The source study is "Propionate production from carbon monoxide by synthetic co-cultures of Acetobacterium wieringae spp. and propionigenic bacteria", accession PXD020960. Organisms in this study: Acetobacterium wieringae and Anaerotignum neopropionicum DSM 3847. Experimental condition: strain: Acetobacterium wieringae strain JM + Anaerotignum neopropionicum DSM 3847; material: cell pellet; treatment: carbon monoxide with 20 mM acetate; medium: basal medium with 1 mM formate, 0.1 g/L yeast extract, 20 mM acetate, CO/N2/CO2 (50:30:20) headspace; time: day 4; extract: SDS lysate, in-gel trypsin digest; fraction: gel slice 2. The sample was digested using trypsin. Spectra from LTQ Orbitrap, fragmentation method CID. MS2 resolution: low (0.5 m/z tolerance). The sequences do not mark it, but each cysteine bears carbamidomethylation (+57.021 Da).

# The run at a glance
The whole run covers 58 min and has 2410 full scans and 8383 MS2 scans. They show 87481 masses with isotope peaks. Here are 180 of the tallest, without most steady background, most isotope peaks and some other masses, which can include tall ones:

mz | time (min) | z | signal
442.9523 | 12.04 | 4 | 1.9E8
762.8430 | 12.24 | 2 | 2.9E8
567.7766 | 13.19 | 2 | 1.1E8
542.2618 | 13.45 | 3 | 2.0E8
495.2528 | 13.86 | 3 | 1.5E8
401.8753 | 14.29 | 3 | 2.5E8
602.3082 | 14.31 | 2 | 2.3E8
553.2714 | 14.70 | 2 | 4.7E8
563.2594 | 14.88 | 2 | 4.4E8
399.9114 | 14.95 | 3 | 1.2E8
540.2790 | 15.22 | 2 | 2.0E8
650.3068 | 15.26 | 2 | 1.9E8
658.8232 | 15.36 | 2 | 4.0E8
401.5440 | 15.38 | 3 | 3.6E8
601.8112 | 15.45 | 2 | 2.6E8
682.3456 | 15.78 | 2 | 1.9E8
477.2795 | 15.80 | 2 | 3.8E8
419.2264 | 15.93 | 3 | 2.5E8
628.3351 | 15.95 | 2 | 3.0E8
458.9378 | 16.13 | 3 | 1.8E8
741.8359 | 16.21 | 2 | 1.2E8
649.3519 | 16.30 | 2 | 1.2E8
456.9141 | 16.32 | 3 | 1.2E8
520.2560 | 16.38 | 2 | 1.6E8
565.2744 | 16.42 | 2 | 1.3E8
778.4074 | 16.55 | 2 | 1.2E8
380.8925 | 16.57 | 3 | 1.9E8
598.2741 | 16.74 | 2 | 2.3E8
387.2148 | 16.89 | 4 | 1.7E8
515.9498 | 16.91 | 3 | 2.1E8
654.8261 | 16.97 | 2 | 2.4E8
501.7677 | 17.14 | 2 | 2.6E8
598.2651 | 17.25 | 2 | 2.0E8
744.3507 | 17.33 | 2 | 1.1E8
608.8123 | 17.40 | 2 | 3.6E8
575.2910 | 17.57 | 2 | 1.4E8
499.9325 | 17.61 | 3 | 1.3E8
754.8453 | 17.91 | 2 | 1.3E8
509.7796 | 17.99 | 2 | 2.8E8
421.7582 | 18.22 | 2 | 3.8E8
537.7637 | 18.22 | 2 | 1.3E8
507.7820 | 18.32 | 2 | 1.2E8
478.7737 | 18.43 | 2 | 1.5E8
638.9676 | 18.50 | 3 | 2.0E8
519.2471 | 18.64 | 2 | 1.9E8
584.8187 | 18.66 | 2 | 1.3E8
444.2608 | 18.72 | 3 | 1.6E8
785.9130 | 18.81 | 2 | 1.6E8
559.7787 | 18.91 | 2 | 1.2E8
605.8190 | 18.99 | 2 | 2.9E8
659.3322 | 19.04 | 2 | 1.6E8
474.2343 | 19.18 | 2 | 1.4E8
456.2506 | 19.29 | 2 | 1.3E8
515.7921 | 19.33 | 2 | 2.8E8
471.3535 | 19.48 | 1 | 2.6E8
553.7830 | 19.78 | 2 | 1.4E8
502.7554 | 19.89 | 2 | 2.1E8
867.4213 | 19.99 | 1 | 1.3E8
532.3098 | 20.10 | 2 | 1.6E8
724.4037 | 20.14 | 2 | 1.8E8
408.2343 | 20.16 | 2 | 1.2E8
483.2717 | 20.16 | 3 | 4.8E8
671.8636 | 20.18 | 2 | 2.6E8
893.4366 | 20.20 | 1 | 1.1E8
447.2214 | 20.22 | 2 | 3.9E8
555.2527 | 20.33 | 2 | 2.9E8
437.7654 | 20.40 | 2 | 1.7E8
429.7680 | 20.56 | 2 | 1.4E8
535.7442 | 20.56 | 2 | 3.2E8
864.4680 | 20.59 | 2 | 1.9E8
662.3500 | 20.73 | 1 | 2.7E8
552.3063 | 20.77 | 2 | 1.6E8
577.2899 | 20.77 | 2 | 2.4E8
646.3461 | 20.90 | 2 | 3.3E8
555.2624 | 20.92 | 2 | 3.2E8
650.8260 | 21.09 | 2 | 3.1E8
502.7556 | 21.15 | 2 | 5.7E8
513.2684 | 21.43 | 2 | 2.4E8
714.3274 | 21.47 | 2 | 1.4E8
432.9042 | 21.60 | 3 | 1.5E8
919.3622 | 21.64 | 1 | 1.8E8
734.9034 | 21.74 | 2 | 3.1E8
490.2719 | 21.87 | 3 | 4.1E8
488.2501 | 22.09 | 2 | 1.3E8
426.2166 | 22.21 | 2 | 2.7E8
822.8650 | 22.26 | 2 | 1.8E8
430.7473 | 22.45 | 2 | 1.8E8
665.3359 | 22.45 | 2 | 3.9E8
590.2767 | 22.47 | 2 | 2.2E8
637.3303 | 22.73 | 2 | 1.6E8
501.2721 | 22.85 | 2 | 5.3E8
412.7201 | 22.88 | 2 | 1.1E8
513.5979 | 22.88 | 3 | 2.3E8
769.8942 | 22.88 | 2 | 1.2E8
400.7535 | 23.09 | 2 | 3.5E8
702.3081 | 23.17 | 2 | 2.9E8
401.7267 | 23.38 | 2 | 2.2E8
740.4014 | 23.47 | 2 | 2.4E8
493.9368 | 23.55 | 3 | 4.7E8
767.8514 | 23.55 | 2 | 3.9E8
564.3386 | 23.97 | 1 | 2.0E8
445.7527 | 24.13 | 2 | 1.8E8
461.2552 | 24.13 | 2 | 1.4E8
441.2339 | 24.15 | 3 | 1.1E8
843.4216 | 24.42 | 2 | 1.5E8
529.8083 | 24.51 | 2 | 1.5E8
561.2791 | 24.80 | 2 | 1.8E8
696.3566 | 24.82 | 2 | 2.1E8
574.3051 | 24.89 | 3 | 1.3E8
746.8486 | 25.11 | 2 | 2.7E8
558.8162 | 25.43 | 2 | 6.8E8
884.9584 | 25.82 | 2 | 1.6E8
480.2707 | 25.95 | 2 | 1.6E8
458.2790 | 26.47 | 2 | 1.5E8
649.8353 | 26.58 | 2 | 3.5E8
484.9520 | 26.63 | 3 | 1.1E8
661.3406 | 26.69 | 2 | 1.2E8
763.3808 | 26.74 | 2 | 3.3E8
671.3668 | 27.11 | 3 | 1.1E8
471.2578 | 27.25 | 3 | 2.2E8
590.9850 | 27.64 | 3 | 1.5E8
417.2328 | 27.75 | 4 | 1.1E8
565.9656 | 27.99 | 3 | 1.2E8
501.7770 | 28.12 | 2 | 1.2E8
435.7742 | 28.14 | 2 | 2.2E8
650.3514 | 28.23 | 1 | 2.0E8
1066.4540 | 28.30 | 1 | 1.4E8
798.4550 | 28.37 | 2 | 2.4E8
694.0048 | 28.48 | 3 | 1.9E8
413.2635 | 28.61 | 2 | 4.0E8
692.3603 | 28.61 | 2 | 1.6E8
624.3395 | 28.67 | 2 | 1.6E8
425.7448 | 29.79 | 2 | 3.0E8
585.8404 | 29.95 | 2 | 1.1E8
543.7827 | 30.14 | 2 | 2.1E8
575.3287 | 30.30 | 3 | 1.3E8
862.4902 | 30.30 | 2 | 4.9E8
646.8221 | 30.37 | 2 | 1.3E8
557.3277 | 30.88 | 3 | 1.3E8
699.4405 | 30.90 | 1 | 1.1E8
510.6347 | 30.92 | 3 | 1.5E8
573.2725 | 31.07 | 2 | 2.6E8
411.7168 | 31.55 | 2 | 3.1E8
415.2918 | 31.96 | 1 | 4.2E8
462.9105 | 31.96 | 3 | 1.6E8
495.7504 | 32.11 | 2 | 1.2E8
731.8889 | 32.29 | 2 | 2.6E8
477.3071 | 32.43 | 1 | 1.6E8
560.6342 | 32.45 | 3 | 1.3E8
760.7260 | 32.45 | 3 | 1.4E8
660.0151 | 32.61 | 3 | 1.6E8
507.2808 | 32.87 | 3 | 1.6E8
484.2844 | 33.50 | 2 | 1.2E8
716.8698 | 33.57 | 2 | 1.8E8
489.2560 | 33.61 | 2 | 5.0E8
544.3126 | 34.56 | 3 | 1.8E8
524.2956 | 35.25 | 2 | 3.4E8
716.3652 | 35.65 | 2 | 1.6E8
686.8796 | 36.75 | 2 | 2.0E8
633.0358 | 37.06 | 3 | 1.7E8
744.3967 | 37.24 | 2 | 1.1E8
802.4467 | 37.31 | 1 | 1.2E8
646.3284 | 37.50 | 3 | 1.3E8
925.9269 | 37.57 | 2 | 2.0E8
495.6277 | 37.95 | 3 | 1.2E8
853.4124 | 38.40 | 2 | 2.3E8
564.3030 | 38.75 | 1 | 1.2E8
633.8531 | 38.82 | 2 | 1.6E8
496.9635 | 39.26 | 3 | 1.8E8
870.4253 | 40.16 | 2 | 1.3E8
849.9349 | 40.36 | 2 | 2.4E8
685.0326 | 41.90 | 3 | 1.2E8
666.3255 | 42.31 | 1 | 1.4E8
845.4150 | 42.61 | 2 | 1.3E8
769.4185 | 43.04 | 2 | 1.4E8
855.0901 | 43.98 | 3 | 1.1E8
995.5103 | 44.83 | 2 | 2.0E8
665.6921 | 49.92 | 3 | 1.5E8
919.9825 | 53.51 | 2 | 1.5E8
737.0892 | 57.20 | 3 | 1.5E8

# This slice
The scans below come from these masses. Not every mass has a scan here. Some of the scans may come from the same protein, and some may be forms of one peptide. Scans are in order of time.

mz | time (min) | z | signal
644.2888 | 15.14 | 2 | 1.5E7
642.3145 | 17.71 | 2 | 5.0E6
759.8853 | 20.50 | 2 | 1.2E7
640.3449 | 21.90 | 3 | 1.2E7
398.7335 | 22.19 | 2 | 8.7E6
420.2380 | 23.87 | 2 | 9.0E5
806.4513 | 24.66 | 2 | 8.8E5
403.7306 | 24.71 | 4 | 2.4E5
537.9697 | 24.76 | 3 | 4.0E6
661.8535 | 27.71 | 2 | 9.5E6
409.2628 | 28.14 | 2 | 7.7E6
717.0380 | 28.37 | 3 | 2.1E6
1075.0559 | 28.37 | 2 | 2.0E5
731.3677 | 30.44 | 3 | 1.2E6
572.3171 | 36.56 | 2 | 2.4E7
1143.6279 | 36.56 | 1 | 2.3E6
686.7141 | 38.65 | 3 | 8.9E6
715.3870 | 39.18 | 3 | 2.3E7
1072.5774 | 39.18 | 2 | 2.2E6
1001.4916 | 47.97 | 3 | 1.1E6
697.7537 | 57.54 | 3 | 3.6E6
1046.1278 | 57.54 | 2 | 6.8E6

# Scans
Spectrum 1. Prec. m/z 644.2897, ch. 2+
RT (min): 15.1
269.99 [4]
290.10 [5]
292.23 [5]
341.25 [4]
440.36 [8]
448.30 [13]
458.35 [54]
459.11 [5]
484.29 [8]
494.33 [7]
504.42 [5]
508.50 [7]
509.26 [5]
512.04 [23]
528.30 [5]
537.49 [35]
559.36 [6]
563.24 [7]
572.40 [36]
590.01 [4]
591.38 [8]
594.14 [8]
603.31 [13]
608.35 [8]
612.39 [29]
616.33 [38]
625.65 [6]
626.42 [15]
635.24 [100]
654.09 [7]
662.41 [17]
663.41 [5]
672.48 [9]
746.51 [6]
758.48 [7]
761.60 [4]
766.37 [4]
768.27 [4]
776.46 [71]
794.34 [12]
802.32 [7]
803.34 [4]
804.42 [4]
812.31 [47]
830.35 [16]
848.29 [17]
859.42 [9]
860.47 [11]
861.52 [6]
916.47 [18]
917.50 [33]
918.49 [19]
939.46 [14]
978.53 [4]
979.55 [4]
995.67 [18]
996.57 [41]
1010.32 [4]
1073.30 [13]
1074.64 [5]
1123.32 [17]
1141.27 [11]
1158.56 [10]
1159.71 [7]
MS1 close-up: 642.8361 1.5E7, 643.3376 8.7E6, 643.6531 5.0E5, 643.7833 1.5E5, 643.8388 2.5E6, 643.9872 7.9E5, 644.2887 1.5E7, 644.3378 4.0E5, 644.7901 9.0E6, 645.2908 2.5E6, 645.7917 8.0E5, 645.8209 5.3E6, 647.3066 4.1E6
Proposed sequence: SGM(ox)GYCGTPTIK
Reliability: 99%
Annotation: b3 at 292.23, y4-H2O at 440.36, y4 at 458.35, a5 at 484.29, b5-H2O at 494.33, y5 at 559.36, y10++ at 572.40, y6 at 616.33, parent-H2O++ at 635.24, y7-H2O at 758.48, y7 at 776.46, a8 at 802.32, b8-H2O at 812.31, b8 at 830.35, y8 at 939.46, y9-H2O at 978.53, y9-NH3 at 979.55, y9 at 996.57, b10-H2O at 1010.32

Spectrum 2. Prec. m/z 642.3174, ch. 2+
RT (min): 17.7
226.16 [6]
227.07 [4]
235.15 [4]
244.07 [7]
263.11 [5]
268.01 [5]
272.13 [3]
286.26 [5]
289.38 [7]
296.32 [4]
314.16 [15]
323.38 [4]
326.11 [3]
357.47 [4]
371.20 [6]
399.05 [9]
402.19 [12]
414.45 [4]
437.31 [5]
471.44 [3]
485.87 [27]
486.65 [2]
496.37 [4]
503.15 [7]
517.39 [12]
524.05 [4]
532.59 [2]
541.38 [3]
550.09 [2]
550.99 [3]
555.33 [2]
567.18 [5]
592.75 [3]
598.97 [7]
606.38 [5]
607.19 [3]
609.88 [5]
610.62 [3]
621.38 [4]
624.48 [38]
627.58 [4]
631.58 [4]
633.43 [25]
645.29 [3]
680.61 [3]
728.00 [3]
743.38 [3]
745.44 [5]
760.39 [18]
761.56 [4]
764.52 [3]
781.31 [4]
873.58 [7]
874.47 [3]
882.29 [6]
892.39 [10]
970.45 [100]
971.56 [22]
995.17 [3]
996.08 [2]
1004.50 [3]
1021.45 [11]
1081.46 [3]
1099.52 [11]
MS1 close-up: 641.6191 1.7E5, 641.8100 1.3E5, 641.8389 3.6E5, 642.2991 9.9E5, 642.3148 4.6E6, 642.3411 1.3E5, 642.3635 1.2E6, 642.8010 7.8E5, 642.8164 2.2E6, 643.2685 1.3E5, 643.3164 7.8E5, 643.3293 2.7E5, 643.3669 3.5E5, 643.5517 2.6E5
Proposed sequence: SPEPLDQDINR
Reliability: 99%
Annotation: y2-NH3 at 272.13, a3 at 286.26, y2 at 289.38, b3 at 314.16, y3 at 402.19, y8++ at 485.87, y4 at 517.39, b6-H2O at 621.38, parent-H2O++ at 633.43, y5 at 645.29, y6-NH3 at 743.38, y6 at 760.39, y6 isotope at 761.56, y7 at 873.58, y7 isotope at 874.47, b8 at 882.29, y8 at 970.45, y8 isotope at 971.56, y9 at 1099.52

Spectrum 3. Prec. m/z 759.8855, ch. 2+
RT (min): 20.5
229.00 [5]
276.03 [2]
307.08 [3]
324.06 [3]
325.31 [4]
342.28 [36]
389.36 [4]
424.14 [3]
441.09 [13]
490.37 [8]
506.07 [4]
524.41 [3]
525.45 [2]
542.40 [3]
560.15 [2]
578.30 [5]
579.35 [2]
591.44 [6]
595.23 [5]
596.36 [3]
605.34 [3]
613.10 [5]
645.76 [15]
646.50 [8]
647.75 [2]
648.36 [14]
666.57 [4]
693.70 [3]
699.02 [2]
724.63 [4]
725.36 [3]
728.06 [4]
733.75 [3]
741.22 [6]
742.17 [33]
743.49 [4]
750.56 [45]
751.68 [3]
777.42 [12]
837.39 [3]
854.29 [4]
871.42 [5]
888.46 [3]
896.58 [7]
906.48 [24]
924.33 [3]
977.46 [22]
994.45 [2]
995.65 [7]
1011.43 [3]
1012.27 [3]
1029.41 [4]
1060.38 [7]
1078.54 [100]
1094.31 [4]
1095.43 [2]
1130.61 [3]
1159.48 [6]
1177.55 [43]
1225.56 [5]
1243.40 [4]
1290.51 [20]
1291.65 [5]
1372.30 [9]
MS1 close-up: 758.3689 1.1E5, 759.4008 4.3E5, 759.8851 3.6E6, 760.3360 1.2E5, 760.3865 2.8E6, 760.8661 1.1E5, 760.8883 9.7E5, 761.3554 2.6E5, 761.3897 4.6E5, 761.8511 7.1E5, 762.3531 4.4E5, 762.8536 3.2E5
Proposed sequence: NNLVTAEEGTTLEK
Reliability: 99%
Annotation: b2 at 229.00, y2 at 276.03, b3-H2O at 324.06, b3-NH3 at 325.31, b3 at 342.28, b4-NH3 at 424.14, b4 at 441.09, y4 at 490.37, b5-H2O at 524.41, b5 at 542.40, y5 at 591.44, b6-H2O at 595.23, y12++ at 645.76, y6 at 648.36, b7-NH3 at 725.36, b7 at 742.17, parent-H2O++ at 750.56, y7 at 777.42, b8-NH3 at 854.29, b8 at 871.42, y8-H2O at 888.46, y8 at 906.48, y9 at 977.46, b10-H2O at 1011.43, b10 at 1029.41, y10-H2O at 1060.38, y10 at 1078.54, b11 at 1130.61, y11-H2O at 1159.48, y11 at 1177.55, b12-H2O at 1225.56, y12 at 1290.51, y12 isotope at 1291.65

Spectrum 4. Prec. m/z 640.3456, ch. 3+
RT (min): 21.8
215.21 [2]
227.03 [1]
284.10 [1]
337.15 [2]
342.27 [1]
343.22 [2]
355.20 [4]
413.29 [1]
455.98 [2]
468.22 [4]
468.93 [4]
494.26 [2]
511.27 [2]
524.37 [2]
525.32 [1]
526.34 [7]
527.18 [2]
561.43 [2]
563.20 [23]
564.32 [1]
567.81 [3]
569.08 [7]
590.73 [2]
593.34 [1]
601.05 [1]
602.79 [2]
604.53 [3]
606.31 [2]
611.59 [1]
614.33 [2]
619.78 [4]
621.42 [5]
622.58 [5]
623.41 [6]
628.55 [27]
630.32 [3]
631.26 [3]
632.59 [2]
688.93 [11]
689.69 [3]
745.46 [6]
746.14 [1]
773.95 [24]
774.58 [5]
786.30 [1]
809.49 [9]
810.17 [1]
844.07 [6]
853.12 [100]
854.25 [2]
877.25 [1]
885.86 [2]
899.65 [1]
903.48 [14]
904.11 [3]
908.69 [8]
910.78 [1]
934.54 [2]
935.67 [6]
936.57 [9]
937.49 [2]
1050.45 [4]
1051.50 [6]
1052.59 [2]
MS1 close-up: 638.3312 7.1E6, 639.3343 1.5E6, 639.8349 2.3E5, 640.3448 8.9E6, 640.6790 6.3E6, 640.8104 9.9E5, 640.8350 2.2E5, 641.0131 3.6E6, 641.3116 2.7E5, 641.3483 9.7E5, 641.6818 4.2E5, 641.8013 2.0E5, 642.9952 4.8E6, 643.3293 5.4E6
Proposed sequence: ITSAGLIESHPHDISITK
Reliability: 99%
Annotation: b4-H2O at 355.20, y16-H2O+++ at 563.20, y10++ at 567.81, y11-H2O++ at 623.41, a7 at 628.55, y11++ at 632.59, y12++ at 688.93, y13++ at 745.46, y14++ at 773.95, y15++ at 809.49, y16-H2O++ at 844.07, y16++ at 853.12, y17++ at 903.48

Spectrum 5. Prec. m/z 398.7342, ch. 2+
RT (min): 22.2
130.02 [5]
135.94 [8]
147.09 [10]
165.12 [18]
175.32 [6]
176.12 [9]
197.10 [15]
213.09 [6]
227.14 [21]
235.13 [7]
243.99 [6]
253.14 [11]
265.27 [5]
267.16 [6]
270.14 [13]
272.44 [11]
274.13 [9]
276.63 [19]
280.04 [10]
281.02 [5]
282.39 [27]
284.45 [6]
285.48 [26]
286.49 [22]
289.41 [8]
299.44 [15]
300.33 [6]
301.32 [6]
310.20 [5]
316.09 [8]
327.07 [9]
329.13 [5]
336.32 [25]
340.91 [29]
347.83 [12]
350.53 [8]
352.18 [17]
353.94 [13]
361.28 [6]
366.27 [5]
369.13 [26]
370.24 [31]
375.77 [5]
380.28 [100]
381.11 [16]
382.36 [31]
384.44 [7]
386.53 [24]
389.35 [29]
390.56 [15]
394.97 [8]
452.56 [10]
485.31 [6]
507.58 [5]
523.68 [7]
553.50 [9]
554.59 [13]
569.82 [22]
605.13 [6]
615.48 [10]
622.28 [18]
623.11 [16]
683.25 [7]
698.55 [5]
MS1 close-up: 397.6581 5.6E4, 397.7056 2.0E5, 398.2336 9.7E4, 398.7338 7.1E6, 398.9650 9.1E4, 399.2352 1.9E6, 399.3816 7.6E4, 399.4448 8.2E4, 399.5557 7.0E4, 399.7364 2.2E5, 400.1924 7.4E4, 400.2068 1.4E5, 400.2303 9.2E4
Proposed sequence: unidentified

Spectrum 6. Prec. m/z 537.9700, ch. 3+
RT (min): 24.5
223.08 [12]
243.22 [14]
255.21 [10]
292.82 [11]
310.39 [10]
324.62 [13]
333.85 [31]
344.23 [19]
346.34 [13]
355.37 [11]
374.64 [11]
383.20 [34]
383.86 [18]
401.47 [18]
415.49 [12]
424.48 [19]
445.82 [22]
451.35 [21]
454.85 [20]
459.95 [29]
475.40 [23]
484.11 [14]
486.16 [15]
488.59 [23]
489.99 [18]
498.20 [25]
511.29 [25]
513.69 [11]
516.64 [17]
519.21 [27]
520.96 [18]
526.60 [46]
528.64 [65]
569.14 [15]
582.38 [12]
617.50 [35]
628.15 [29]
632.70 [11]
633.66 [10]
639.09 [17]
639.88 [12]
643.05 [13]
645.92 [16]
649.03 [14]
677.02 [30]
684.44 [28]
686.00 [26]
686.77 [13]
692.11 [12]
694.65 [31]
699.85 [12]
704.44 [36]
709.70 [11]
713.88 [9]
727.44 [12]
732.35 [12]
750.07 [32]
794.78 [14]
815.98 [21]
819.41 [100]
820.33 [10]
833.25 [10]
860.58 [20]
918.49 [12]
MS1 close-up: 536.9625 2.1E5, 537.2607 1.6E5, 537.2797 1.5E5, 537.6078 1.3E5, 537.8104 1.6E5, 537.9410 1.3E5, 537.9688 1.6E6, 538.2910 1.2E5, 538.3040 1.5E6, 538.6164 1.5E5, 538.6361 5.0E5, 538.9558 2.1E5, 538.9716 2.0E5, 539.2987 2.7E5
Proposed sequence: IEKLPIVDSENNLK
Reliability: 99%
Annotation: b8++ at 454.85, y8++ at 459.95, y4 at 488.59, y9++ at 516.64, y5 at 617.50, b12++ at 677.02, b6 at 694.65, y6 at 704.44, y13++ at 750.07, y7 at 819.41, y7 isotope at 820.33, y8 at 918.49

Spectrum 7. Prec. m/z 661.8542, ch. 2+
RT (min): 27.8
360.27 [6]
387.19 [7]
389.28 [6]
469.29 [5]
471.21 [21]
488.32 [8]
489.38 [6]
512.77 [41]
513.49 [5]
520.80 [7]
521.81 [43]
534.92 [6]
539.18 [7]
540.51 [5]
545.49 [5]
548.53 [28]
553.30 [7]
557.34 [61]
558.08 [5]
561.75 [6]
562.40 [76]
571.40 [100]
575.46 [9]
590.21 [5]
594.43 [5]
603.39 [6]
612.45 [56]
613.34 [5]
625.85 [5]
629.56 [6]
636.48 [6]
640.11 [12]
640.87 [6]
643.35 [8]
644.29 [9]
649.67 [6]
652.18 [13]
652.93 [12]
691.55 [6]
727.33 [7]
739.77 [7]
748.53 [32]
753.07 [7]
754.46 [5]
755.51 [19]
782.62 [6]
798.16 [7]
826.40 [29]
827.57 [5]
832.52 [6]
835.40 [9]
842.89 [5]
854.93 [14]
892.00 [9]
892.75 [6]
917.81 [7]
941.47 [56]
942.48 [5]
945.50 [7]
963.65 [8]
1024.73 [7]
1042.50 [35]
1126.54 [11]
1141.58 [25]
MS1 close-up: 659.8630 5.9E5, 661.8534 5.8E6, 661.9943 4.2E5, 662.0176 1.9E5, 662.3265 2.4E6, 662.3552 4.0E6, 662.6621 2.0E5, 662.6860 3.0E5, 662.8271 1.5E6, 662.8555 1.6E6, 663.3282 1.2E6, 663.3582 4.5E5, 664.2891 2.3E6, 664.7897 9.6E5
Proposed sequence: VPYKGPLADTVY
Reliability: 99%
Annotation: b3 at 360.27, b4-NH3 at 471.21, b4 at 488.32, b10++ at 521.81, b11++ at 571.40, y11++ at 612.45, parent-H2O++ at 652.93, b7 at 755.51, b8 at 826.40, b8 isotope at 827.57, y8 at 835.40, b9 at 941.47, b9 isotope at 942.48, y9-H2O at 945.50, b10 at 1042.50, y10 at 1126.54, b11 at 1141.58

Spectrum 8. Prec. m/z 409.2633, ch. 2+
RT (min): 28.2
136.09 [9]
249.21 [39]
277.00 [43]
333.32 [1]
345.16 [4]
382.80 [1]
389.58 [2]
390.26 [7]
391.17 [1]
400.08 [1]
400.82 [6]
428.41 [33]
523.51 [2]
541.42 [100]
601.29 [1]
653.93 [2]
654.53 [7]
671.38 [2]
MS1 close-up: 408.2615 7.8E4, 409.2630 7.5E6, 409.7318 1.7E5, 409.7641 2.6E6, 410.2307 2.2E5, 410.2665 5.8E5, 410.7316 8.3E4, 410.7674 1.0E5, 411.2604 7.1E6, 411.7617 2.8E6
Proposed sequence: YLIPLAK
Reliability: 55%
Not ruled out: YIIAPLK, 30%
The evidence is split between these peptides.
Annotation, taking the likeliest candidate: a2 at 249.21, b2 at 277.00, b3 at 390.26, b3 isotope at 391.17, y4 at 428.41, y5-H2O at 523.51, y5 at 541.42, y6 at 654.53

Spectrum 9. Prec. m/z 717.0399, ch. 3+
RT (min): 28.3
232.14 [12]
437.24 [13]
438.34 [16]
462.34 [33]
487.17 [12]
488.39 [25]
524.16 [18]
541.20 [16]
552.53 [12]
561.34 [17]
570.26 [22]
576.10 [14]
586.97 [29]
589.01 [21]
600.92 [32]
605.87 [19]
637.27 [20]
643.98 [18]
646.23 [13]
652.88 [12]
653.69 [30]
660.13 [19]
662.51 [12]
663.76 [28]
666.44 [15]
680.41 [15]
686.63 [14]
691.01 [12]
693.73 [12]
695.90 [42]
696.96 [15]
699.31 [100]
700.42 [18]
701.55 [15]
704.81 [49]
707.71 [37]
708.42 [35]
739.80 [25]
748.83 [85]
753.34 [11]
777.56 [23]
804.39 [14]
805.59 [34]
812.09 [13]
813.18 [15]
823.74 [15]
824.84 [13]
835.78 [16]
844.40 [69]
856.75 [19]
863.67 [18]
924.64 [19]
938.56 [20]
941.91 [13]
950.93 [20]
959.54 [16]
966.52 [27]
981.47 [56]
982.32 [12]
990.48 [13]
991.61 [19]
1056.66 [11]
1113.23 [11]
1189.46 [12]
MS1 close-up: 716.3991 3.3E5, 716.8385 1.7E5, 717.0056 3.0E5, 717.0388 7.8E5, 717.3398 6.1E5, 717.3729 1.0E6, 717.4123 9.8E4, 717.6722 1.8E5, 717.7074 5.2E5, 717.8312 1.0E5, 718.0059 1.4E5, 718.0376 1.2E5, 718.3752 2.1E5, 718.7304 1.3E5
Proposed sequence: KIALNIPIM(ox)SAGM(ox)DTVTEGR
Reliability: 99%
Annotation: y4 at 462.34, y5 at 561.34, b11-H2O++ at 576.10, y12++ at 643.98, b6 at 653.69, y6 at 662.51, y14++ at 748.83, y7 at 777.56, y15++ at 805.59, b16-H2O++ or a8 at 835.78, b16++ at 844.40, b8 at 863.67, y8 at 924.64, b18++ at 959.54, y9 at 981.47, y9 isotope at 982.32

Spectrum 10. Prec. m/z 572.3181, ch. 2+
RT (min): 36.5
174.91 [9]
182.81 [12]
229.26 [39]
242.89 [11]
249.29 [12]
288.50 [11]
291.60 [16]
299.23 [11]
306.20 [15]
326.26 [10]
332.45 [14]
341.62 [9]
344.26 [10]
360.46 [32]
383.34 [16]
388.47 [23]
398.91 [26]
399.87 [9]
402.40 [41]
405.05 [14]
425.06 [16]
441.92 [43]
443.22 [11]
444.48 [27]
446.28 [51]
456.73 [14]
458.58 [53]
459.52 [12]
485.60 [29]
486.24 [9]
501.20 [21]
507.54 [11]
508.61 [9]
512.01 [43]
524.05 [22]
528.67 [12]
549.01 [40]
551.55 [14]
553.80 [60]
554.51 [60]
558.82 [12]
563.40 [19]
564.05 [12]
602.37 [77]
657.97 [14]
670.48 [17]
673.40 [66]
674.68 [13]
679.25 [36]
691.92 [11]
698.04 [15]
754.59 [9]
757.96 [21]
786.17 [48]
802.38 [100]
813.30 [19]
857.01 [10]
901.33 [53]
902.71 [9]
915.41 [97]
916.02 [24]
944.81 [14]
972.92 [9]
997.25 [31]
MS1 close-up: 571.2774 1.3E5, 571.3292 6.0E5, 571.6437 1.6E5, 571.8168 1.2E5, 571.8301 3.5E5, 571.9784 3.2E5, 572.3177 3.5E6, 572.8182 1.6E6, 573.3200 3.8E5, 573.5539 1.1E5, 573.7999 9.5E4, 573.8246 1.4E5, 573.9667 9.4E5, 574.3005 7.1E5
Proposed sequence: DLIEAGVDALK
Reliability: 99%
Annotation: b2 at 229.26, a4 at 443.22, y4 at 446.28, y9++ at 458.58, parent-H2O++ at 563.40, y6 at 602.37, y7 at 673.40, y8 at 802.38, b8 at 813.30, y9 at 915.41

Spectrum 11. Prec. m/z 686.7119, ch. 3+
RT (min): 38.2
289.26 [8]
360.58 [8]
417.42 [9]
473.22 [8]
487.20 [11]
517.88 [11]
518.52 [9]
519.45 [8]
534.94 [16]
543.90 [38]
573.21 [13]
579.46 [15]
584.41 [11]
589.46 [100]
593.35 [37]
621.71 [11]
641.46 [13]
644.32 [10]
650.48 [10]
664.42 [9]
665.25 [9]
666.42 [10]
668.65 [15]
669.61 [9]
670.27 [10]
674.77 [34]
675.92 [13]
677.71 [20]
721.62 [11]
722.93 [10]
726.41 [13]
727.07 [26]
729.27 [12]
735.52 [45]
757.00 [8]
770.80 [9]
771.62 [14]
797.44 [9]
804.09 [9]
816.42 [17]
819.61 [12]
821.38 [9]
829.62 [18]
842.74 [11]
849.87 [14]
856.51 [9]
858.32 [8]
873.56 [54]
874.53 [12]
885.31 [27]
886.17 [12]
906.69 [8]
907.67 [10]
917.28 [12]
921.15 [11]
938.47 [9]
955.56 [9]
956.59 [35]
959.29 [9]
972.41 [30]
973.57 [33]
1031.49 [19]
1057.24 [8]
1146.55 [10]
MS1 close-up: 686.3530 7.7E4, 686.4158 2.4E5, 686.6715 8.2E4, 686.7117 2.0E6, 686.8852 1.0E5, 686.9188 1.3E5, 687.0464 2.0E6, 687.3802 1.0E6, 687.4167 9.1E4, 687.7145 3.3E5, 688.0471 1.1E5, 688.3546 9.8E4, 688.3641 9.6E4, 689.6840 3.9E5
Proposed sequence: EKYPDVQLIVGNIATGAAAK
Reliability: 99%
Annotation: y3 at 289.26, y4 at 360.58, y5 at 417.42, y11++ or b8++ at 487.20, y6 or b4 at 518.52, y7 at 589.46, b10++ at 593.35, b13++ at 735.52, y9 at 816.42, y17++ at 819.61, b15++ at 821.38, y10 at 873.56, y10 isotope at 874.53, b18++ at 921.15, b8-H2O or y11-NH3 at 955.56, b19++ at 956.59, y11 at 972.41, b8 at 973.57

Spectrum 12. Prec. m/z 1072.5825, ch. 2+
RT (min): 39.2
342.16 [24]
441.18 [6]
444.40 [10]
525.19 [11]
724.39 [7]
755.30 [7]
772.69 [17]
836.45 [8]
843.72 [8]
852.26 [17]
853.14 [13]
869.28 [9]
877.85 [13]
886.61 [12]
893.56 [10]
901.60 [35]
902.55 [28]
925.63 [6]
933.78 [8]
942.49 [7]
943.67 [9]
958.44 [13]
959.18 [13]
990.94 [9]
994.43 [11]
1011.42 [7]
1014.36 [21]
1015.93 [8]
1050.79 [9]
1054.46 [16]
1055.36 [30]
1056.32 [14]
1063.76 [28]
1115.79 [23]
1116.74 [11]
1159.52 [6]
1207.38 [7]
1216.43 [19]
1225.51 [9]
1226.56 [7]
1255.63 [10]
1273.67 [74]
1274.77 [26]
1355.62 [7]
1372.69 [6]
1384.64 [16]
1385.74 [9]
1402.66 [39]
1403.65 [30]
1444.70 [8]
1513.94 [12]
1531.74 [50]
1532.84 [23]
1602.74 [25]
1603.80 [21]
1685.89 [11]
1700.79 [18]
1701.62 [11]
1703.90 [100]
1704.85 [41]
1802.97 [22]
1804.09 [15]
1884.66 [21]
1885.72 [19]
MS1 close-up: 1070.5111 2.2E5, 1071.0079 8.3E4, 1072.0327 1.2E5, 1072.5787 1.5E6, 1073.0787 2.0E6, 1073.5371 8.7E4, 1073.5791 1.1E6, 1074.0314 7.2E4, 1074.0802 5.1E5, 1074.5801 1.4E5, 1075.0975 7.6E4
Compared with scan 3, the neutral mass is about 625.39 Da heavier. The peaks in common include that scan's b3 and b4. Moved by the same mass: that scan's y2 to 901.60 (y8 here), y4 to 1115.79 (y10 here), y5 to 1216.43 (y11 here), y6 to 1273.67 (y12 here), y7 to 1402.66 (y13 here).
Proposed sequence: NNLVTAEEGTTLEKAEAILK
Reliability: 99%
Annotation: b3 at 342.16, b4 at 441.18, y4 at 444.40, b5-NH3 at 525.19, b7-H2O at 724.39, y7-NH3 at 755.30, y7 at 772.69, b17++ at 886.61, y8 at 901.60, y18++ at 958.44, b10-H2O at 1011.42, y9 at 1014.36, parent-H2O++ at 1063.76, y10 at 1115.79, y10 isotope at 1116.74, y11 at 1216.43, b12-H2O at 1225.51, y12-H2O at 1255.63, y12 at 1273.67, y12 isotope at 1274.77, b13-NH3 at 1355.62, b13 at 1372.69, y13-H2O at 1384.64, y13-H2O isotope at 1385.74, y13 at 1402.66, y13 isotope at 1403.65, y14 at 1531.74, y14 isotope at 1532.84, y15 at 1602.74, y15 isotope at 1603.80, y16-H2O at 1685.89, b16 at 1700.79, b16 isotope at 1701.62, y16 at 1703.90, y16 isotope at 1704.85, y17 at 1802.97, y17 isotope at 1804.09, b18 at 1884.66, b18 isotope at 1885.72

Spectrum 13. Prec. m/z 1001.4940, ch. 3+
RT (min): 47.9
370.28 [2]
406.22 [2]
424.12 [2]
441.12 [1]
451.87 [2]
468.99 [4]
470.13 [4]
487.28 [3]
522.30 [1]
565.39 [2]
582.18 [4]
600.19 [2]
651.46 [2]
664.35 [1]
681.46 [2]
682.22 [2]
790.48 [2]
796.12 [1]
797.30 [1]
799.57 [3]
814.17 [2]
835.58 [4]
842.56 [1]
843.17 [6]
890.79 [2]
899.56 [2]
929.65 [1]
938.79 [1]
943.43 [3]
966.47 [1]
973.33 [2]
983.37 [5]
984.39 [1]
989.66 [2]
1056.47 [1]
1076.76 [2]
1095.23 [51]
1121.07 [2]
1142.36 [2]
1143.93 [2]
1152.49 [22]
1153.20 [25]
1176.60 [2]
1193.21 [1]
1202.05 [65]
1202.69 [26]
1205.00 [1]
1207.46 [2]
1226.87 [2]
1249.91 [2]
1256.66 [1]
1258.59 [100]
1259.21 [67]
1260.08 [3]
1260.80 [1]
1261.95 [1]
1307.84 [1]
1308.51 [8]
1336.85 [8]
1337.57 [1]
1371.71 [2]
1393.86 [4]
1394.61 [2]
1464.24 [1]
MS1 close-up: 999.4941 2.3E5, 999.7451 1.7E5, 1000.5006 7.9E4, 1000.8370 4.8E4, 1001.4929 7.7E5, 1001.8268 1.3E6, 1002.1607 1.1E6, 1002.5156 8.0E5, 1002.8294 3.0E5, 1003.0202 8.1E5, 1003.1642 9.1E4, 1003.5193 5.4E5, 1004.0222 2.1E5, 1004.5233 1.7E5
Proposed sequence: SENGVIVDPFFLSPEHNIGDALELM(ox)SR
Reliability: 99%
Annotation: b4-H2O at 370.28, b5 at 487.28, b7-H2O at 681.46, y14++ at 799.57, y7 at 835.58, y15++ at 843.17, y17++ at 973.33, y19++ at 1095.23, y20++ at 1152.49, y21++ at 1202.05, y22++ at 1258.59, y23++ at 1308.51, y24++ at 1336.85, y12 at 1371.71, y25++ at 1393.86

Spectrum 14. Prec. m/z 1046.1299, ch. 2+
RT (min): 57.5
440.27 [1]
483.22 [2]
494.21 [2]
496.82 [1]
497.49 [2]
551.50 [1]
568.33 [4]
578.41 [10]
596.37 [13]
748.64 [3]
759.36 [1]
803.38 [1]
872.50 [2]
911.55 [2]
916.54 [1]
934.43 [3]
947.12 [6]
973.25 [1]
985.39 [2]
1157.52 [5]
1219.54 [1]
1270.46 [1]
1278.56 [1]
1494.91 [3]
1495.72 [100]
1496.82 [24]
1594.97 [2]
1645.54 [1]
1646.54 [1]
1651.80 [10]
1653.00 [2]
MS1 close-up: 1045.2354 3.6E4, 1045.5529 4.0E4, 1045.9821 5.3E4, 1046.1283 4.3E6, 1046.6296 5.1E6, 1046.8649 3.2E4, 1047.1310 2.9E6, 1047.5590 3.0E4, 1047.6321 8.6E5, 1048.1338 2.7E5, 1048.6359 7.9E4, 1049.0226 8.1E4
Proposed sequence: VVAGIGVPQITAILDVVEVAK
Reliability: 99%
Annotation: a7 at 568.33, b7-H2O at 578.41, b7 at 596.37, y14++ at 748.64, y7 at 759.36, b9-H2O at 803.38, y18++ at 911.55, b10 at 934.43, y19++ at 947.12, y9 at 985.39, y11 at 1157.52, b13 at 1219.54, y14 at 1495.72, y14 isotope at 1496.82, y16 at 1651.80, y16 isotope at 1653.00

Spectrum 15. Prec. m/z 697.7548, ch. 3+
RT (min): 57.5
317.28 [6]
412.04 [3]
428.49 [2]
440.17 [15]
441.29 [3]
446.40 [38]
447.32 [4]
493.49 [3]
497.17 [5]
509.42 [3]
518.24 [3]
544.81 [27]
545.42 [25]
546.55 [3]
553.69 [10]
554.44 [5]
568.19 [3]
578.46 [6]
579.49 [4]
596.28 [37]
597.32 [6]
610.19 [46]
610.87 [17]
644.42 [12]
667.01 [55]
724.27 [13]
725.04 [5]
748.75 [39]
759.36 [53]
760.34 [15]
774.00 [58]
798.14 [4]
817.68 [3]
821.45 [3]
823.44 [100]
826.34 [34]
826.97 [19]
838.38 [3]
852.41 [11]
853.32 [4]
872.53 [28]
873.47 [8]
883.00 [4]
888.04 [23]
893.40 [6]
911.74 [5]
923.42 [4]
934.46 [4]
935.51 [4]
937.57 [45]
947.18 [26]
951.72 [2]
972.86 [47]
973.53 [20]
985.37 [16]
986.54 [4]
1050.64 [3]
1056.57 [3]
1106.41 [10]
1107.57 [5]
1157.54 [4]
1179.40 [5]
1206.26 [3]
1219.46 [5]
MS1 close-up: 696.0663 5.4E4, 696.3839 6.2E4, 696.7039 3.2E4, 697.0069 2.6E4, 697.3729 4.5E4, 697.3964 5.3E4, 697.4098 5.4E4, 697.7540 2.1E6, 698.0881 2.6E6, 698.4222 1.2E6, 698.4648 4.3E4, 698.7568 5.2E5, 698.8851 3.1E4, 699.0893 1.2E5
Same neutral mass as scan 14, in a different charge state and at about the same time. Shared peaks include scan 14's b7, b10, y7, y9, y11, y14++, y18++ and y19++.
Proposed sequence: VVAGIGVPQITAILDVVEVAK
Reliability: 99%
Annotation: y3 at 317.28, b5 at 440.17, b5 isotope at 441.29, y4 at 446.40, y4 isotope at 447.32, b6 at 497.17, b12-H2O++ at 544.81, y5 at 545.42, y5 isotope at 546.55, b12++ at 553.69, b7 at 596.28, b7 isotope at 597.32, b13++ at 610.19, y6 at 644.42, b14++ at 667.01, b15++ at 724.27, y14++ at 748.75, y7 at 759.36, y7 isotope at 760.34, b16++ at 774.00, y15++ at 798.14, b9 at 821.45, b17++ at 823.44, y16++ at 826.34, y8 at 872.53, y8 isotope at 873.47, y17++ at 883.00, b18++ at 888.04, y18++ at 911.74, b10 at 934.46, b19++ at 937.57, y19++ at 947.18, b20++ at 972.86, y9 at 985.37, y9 isotope at 986.54, y10 at 1056.57, b12 at 1106.41, b12 isotope at 1107.57, y11 at 1157.54

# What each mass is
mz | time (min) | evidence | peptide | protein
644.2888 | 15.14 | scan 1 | SGM(ox)GYCGTPTIK | guaB
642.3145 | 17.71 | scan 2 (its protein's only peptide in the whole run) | SPEPLDQDINR | hydA (rests on one peptide)
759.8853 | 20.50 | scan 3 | NNLVTAEEGTTLEK | guaB
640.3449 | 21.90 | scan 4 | ITSAGLIESHPHDISITK | guaB
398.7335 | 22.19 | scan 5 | no label | -
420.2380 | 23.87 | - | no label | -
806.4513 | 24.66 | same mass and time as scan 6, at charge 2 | IEKLPIVDSENNLK | guaB
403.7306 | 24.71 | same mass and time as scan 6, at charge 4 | IEKLPIVDSENNLK | guaB
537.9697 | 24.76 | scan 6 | IEKLPIVDSENNLK | guaB
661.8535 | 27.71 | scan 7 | VPYKGPLADTVY | guaB
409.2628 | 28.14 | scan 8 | YLIPLAK (uncertain) | Acyl-CoA dehydrogenase (A0A136WB49), if the peptide is right
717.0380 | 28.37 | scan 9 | KIALNIPIM(ox)SAGM(ox)DTVTEGR | guaB
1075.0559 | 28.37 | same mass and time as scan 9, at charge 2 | KIALNIPIM(ox)SAGM(ox)DTVTEGR | guaB
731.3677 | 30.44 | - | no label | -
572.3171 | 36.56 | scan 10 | DLIEAGVDALK | guaB
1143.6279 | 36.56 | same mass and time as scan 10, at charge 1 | DLIEAGVDALK | guaB
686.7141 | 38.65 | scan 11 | EKYPDVQLIVGNIATGAAAK | guaB
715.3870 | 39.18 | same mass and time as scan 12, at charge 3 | NNLVTAEEGTTLEKAEAILK | guaB
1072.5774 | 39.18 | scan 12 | NNLVTAEEGTTLEKAEAILK | guaB
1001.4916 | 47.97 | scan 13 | SENGVIVDPFFLSPEHNIGDALELM(ox)SR | guaB
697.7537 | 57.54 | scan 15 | VVAGIGVPQITAILDVVEVAK | guaB
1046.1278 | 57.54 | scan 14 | VVAGIGVPQITAILDVVEVAK | guaB

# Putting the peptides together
- Scans 1, 3, 4, 6, 7, 9, 10, 11, 12, 13, 14 and 15: 11 peptides of Inosine-5'-monophosphate dehydrogenase (guaB, A0A5D0WJG9). These scans cover residues 37-56, 89-115, 155-174, 178-191, 264-294, 307-327, 417-428, 436-447 and 458-475 of its 485 residues.